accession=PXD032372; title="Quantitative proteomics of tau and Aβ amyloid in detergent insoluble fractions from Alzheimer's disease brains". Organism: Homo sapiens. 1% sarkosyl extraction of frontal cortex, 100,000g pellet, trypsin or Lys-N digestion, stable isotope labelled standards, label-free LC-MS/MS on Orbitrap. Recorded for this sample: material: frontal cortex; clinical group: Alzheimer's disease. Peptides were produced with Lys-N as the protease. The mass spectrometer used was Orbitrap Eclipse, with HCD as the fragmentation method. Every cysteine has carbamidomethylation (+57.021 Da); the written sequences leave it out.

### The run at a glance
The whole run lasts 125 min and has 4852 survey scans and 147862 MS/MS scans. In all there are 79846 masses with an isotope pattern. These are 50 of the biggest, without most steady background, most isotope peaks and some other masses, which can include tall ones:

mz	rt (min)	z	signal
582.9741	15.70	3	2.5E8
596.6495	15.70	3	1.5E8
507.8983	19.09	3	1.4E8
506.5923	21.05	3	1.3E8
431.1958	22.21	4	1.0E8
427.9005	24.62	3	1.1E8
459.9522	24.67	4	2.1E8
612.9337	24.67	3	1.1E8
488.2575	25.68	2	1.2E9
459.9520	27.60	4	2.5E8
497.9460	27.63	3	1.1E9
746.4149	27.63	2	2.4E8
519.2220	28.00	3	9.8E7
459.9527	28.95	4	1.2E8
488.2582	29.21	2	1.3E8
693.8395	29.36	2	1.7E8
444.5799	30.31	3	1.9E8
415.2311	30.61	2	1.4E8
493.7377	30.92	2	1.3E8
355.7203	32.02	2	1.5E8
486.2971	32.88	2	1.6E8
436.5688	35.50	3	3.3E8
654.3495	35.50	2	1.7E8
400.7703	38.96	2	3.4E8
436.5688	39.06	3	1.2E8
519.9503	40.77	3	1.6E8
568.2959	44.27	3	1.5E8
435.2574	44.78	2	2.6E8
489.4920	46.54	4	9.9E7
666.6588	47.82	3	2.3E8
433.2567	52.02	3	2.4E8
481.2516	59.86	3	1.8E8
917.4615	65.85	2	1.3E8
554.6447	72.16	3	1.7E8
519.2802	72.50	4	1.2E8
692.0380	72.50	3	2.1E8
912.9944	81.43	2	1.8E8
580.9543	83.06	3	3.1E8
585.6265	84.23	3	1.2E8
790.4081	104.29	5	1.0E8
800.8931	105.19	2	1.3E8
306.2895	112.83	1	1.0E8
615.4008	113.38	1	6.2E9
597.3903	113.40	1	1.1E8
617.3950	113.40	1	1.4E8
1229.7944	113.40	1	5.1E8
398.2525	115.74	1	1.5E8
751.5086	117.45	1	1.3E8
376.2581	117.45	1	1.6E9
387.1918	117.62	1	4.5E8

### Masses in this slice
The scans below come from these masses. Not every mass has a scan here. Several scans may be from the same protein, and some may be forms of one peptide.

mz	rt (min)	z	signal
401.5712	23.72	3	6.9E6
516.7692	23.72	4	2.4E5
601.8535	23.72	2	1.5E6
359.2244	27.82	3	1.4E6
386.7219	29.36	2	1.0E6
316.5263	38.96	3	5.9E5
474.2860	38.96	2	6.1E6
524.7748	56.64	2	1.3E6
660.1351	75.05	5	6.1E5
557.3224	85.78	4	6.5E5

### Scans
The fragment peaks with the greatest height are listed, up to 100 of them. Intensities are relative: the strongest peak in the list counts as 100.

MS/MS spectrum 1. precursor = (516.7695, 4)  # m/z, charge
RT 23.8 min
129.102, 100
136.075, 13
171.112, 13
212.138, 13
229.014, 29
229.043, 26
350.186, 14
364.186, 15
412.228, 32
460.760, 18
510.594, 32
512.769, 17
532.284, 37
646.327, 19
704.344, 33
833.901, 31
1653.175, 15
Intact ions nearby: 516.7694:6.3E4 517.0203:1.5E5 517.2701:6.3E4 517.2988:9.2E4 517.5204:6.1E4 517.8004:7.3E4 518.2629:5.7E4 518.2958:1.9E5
Likeliest peptide: KAVVVCPKDEDYKQRTQ
Chance of being right: 90%
Protein: Heterogeneous nuclear ribonucleoprotein U (HNRNPU, Q00839)
Peak labels:
532.28	y4
412.23	y6++
704.34	y11++
833.90	y13++
136.08	imm Y

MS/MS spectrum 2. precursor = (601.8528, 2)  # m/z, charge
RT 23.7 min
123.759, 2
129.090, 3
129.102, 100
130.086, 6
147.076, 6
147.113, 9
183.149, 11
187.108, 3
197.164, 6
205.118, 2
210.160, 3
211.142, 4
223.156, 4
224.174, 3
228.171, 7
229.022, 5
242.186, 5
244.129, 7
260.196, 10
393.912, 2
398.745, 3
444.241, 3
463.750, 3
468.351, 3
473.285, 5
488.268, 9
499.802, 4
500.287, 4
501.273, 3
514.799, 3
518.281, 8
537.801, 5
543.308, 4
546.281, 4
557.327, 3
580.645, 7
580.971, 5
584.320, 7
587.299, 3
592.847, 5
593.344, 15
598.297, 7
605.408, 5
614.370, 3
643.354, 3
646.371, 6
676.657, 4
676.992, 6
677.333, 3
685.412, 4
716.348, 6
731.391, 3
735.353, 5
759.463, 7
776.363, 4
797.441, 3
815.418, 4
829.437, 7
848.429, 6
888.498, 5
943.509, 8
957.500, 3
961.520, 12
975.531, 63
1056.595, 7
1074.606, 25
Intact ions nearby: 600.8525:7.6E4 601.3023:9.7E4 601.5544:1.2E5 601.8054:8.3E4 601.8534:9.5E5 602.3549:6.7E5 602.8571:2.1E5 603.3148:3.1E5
Likeliest peptide: KVSELKEELK
Chance of being right: 99%
Protein: Heterogeneous nuclear ribonucleoprotein U (HNRNPU, Q00839)
Peak labels:
147.11	y1
260.20	y2
518.28	y4
646.37	y5
759.46	y6
888.50	y7
975.53	y8
488.27	y8++
1074.61	y9
537.80	y9++
228.17	b2
444.24	b4
557.33	b5
685.41	b6
943.51	b8
1056.60	b9
129.10	y1-H2O
130.09	y1-NH3
242.19	y2-H2O
210.16	b2-H2O
211.14	b2-NH3
797.44	b7-NH3
463.75	b8-NH3++
592.85	p-H2O++
593.34	p-NH3++
187.11	VS internal

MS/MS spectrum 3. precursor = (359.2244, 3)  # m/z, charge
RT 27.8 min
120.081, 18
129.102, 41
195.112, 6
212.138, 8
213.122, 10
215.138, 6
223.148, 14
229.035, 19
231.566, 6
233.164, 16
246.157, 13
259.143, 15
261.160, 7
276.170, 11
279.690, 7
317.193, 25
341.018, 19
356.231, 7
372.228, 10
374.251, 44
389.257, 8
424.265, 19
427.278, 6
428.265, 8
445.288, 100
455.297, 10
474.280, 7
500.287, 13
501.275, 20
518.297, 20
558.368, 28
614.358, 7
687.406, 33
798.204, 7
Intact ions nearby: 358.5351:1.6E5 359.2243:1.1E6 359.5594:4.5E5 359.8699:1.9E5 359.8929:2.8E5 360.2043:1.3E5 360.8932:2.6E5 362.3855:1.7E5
Likeliest peptide: KFIEIAARK
Chance of being right: 99%
Protein: Heterogeneous nuclear ribonucleoprotein U (HNRNPU, Q00839)
Peak labels:
374.25	y3
445.29	y4
223.15	y4++
558.37	y5
279.69	y5++
276.17	b2
389.26	b3
518.30	b4
129.10	y1-H2O
427.28	y4-H2O
428.27	y4-NH3
259.14	b2-NH3
372.23	b3-NH3
500.29	b4-H2O
501.28	b4-NH3
614.36	b5-NH3
233.16	FI-CO internal
261.16	FI internal
120.08	imm F

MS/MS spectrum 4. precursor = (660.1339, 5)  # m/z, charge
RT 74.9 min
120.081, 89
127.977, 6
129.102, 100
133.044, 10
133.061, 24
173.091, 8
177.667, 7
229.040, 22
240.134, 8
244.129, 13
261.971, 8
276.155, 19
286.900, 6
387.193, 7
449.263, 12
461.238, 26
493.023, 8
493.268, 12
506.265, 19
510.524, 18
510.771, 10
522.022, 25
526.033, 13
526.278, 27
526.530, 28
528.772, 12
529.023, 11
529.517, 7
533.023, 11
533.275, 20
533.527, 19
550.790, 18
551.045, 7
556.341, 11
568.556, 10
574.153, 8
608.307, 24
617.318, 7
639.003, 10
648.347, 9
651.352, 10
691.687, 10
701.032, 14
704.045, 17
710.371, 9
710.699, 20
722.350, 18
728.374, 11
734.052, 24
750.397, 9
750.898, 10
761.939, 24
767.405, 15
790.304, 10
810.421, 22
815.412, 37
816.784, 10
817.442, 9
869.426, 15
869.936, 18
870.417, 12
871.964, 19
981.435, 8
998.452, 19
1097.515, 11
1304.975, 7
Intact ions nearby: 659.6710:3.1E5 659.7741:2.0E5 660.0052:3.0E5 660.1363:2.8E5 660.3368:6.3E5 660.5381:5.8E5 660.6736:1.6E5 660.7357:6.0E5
Likeliest peptide: KEVLAGRPLFPHVLCHNCAVEFNFGQKE
Chance of being right: 90%
Protein: Heterogeneous nuclear ribonucleoprotein U (HNRNPU, Q00839)
Peak labels:
276.16	y2
461.24	y4
608.31	y5
722.35	y6
869.43	y7
998.45	y8
1097.52	y9
556.34	b10++
449.26	b12+++
710.37	b18+++
734.05	b19+++
387.19	y3-NH3
981.44	y8-NH3
240.13	b2-H2O
120.08	imm F
133.04	imm C(cam)
710.70	b18+++ iso1

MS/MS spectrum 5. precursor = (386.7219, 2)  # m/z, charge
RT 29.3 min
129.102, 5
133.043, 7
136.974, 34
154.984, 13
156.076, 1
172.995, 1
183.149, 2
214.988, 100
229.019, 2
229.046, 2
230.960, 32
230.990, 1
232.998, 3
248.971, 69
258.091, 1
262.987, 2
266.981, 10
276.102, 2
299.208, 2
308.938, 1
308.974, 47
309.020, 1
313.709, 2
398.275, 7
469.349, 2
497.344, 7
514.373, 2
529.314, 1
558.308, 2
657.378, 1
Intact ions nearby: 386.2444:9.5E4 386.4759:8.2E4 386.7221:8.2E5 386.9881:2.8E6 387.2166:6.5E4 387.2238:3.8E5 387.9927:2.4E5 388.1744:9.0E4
Likeliest peptide: KAVVVCP
Chance of being right: 90%
Protein: Heterogeneous nuclear ribonucleoprotein U (HNRNPU, Q00839)
Peak labels:
276.10	y2
299.21	b3
398.28	b4
497.34	b5
657.38	b6
258.09	y2-H2O
469.35	a5
133.04	imm C(cam)

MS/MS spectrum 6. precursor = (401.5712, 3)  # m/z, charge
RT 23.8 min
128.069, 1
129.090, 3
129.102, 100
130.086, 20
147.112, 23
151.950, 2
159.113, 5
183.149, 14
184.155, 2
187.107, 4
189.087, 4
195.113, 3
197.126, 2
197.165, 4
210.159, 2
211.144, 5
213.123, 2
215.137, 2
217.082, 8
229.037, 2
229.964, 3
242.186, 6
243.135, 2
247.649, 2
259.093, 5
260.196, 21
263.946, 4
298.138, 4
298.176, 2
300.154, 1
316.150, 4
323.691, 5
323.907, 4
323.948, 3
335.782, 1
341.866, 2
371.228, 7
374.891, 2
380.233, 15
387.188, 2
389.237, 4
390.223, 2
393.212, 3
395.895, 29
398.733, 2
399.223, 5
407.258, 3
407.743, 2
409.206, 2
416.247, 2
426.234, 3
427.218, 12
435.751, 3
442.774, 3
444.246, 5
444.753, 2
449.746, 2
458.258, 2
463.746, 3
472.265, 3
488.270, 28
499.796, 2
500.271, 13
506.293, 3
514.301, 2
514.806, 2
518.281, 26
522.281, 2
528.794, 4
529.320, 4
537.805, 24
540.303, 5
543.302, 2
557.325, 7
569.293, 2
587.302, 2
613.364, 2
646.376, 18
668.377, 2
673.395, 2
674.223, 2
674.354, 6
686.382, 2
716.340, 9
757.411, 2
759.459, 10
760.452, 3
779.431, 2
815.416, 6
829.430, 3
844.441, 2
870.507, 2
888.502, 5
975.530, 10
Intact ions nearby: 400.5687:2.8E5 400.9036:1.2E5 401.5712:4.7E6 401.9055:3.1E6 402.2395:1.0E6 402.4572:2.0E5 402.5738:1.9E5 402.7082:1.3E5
Same neutral mass as scan 2, in a different charge state and at about the same time. The peaks in common include that scan's y2, y4, y5, y6, y7, y8, y8++ and y9++.
Likeliest peptide: KVSELKEELK
Chance of being right: 99%
Protein: Heterogeneous nuclear ribonucleoprotein U (HNRNPU, Q00839)
Peak labels:
147.11	y1
260.20	y2
389.24	y3
518.28	y4
646.38	y5
323.69	y5++
759.46	y6
380.23	y6++
888.50	y7
444.75	y7++
975.53	y8
488.27	y8++
537.81	y9++
444.25	b4
557.33	b5
528.79	b9++
129.10	y1-H2O
130.09	y1-NH3
242.19	y2-H2O
371.23	y3-H2O
500.27	y4-H2O
435.75	y7-H2O++
210.16	b2-H2O
211.14	b2-NH3
298.18	b3-NH3
426.23	b4-H2O
427.22	b4-NH3
540.30	b5-NH3
398.73	b7-H2O++
399.22	b7-NH3++
463.75	b8-NH3++
416.25	a4
395.90	p-NH3+++
159.11	VS-CO internal
187.11	VS internal
189.09	SE-CO internal
215.14	EL-CO internal
217.08	SE internal
243.14	EL internal
259.09	EE internal
298.14	VSE-H2O internal
316.15	VSE internal
387.19	KEE internal
458.26	SELK internal

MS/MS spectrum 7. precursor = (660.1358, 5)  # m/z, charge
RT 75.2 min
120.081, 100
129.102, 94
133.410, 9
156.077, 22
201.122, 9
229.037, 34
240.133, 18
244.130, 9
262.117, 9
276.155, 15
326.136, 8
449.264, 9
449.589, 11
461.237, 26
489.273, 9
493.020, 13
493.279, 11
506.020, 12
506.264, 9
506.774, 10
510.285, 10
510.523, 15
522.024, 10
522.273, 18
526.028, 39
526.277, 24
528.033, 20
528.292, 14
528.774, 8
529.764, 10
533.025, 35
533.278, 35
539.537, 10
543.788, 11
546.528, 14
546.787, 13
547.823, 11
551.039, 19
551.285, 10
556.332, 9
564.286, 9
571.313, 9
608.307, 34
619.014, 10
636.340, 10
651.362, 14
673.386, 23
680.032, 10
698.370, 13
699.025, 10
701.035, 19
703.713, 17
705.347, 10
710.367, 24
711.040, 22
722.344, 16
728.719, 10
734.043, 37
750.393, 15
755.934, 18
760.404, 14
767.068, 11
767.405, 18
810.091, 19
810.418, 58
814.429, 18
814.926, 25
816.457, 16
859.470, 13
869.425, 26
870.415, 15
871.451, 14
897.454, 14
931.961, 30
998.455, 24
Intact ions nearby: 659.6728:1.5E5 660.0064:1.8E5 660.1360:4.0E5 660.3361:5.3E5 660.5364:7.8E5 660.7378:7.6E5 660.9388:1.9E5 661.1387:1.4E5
Same precursor as scan 4 and at about the same time. Shared peaks include scan 4's b18+++, b19+++, y2, y4, y5, y6, y7 and y8.
Likeliest peptide: KEVLAGRPLFPHVLCHNCAVEFNFGQKE
Chance of being right: 90%
Protein: Heterogeneous nuclear ribonucleoprotein U (HNRNPU, Q00839)
Peak labels:
276.16	y2
461.24	y4
608.31	y5
722.34	y6
869.43	y7
998.46	y8
556.33	b10++
673.39	b12++
449.26	b12+++
859.47	b15++
619.01	b16+++
710.37	b18+++
734.04	b19+++
767.07	b20+++
810.09	b21+++
240.13	b2-H2O
547.82	b10-NH3++
120.08	imm F
767.41	b20+++ iso1

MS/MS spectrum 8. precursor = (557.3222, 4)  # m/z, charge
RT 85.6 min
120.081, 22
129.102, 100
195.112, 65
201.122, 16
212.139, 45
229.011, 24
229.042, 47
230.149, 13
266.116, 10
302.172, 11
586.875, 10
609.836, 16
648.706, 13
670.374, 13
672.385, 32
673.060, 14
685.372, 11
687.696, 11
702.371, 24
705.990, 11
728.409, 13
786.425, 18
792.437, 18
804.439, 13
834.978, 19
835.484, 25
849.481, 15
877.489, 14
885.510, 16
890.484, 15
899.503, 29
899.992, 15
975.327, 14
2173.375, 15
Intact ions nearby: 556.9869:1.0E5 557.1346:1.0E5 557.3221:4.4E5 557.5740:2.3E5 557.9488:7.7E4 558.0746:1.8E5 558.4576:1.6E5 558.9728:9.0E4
Likeliest peptide: no peptide assigned

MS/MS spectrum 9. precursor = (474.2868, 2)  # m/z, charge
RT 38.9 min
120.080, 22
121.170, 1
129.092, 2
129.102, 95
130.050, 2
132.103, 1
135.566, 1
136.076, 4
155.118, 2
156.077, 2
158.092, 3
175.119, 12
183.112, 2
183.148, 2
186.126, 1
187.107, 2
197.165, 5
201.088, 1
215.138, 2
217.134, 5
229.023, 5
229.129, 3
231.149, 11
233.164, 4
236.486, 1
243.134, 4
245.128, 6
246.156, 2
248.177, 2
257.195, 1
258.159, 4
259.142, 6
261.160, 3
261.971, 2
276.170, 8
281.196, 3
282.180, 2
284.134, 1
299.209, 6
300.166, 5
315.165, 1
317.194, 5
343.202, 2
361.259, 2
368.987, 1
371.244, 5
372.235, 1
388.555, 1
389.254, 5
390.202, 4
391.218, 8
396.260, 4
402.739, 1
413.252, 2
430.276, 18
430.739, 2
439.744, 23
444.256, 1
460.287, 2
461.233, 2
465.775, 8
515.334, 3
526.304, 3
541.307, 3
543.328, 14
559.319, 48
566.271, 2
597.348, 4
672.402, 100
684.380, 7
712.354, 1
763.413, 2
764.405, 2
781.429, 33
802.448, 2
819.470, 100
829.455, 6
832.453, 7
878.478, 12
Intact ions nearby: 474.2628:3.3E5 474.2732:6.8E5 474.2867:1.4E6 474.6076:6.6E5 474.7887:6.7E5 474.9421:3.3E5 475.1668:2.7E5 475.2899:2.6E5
Compared with scan 3, this peptide measures about 128.09 Da lighter. Recurring here: that scan's b2 and b3. Moved by the same mass: scan 3's y3 to 246.16 (y2 here), y4 to 317.19 (y3 here), y5 to 430.28 (y4 here).
Likeliest peptide: KFIEIAAR
Chance of being right: 99%
Protein: Heterogeneous nuclear ribonucleoprotein U (HNRNPU, Q00839)
Peak labels:
175.12	y1
246.16	y2
317.19	y3
430.28	y4
559.32	y5
672.40	y6
819.47	y7
276.17	b2
389.25	b3
158.09	y1-NH3
229.13	y2-NH3
300.17	y3-NH3
413.25	y4-NH3
541.31	y5-H2O
802.45	y7-NH3
258.16	b2-H2O
259.14	b2-NH3
371.24	b3-H2O
343.20	b6-NH3++
248.18	a2
361.26	a3
465.78	p-NH3++
215.14	IE-CO internal
233.16	FI-CO internal
243.13	IE internal
261.16	FI internal
390.20	FIE internal
120.08	imm F
Another precursor seems to contribute: KAVPFPPSHRLTA (3+, m/z 474.27): b3 299.21, b4 396.26, y4 460.29, b5 543.33, y5 597.35, y6 684.38, y7 781.43, y8 878.48

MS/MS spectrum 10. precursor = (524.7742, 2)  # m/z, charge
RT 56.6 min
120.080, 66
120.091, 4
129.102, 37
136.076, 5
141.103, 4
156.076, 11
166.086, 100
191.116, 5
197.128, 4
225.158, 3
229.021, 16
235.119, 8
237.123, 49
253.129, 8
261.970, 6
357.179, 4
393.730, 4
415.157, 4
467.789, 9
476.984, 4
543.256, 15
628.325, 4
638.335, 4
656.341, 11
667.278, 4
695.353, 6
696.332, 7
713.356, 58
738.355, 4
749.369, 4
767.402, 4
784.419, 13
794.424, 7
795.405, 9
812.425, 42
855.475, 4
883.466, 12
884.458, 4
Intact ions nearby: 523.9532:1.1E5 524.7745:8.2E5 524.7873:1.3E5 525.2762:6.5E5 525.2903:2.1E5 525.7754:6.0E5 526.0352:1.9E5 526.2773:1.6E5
Likeliest peptide: KNGQDLGVAF
Chance of being right: 99%
Protein: Heterogeneous nuclear ribonucleoprotein U (HNRNPU, Q00839)
Peak labels:
166.09	y1
237.12	y2
749.37	y7
543.26	b5
656.34	b6
713.36	b7
357.18	b7++
812.43	b8
883.47	b9
638.34	b6-H2O
695.35	b7-H2O
696.33	b7-NH3
794.42	b8-H2O
795.41	b8-NH3
415.16	NGQD internal
120.08	imm F

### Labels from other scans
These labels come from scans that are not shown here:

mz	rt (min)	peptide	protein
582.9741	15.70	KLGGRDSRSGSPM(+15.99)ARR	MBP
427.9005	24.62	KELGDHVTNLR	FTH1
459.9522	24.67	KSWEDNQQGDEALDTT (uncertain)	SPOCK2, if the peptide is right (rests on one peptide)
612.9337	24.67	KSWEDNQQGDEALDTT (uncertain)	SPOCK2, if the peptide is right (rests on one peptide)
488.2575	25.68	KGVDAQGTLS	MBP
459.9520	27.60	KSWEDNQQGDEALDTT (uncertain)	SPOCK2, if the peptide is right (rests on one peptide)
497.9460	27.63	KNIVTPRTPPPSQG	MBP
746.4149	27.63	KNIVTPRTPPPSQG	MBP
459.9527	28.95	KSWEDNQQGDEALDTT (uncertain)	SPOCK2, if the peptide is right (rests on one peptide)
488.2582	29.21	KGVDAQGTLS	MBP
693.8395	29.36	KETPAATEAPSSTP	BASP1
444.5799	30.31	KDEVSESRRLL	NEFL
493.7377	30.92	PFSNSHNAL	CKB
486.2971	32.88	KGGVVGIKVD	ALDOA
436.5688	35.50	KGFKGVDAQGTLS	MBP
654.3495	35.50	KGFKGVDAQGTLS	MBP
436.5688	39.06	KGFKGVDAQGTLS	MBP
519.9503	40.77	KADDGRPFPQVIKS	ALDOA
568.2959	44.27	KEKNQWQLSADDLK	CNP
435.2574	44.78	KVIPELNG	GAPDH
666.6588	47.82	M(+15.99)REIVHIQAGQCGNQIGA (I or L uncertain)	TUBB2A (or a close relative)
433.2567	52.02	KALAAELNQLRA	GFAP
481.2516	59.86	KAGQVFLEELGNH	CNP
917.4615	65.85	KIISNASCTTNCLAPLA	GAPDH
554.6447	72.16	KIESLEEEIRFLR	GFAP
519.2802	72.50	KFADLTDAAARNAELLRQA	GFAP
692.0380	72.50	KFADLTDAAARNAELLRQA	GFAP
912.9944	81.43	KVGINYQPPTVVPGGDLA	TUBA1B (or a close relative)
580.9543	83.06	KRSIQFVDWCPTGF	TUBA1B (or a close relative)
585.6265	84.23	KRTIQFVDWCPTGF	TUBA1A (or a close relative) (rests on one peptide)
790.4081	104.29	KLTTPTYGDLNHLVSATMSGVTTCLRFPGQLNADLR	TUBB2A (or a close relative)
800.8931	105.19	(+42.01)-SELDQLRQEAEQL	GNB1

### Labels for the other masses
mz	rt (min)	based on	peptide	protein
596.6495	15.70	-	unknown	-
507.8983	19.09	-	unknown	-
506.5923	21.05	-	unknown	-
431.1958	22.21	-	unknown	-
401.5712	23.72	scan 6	KVSELKEELK	HNRNPU
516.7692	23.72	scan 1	KAVVVCPKDEDYKQRTQ	HNRNPU
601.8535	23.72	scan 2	KVSELKEELK	HNRNPU
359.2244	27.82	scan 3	KFIEIAARK	HNRNPU
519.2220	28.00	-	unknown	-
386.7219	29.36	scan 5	KAVVVCP	HNRNPU
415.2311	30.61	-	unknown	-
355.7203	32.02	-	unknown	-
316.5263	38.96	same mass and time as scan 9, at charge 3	KFIEIAAR	HNRNPU
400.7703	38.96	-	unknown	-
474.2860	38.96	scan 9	KFIEIAAR	HNRNPU
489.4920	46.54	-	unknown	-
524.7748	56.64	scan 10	KNGQDLGVAF	HNRNPU
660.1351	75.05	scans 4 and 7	KEVLAGRPLFPHVLCHNCAVEFNFGQKE	HNRNPU
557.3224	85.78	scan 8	unknown	-
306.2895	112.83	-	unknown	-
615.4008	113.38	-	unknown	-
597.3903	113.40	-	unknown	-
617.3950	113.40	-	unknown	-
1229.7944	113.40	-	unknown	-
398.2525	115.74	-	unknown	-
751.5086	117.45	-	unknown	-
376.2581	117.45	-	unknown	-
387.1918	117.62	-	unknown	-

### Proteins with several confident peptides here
- Scans 1, 2, 3, 4, 5, 6, 7, 9 and 10: 7 peptides of Heterogeneous nuclear ribonucleoprotein U (HNRNPU, Q00839). These scans cover residues 12-21, 423-432, 436-463, 565-573 and 602-618 of its 825 residues.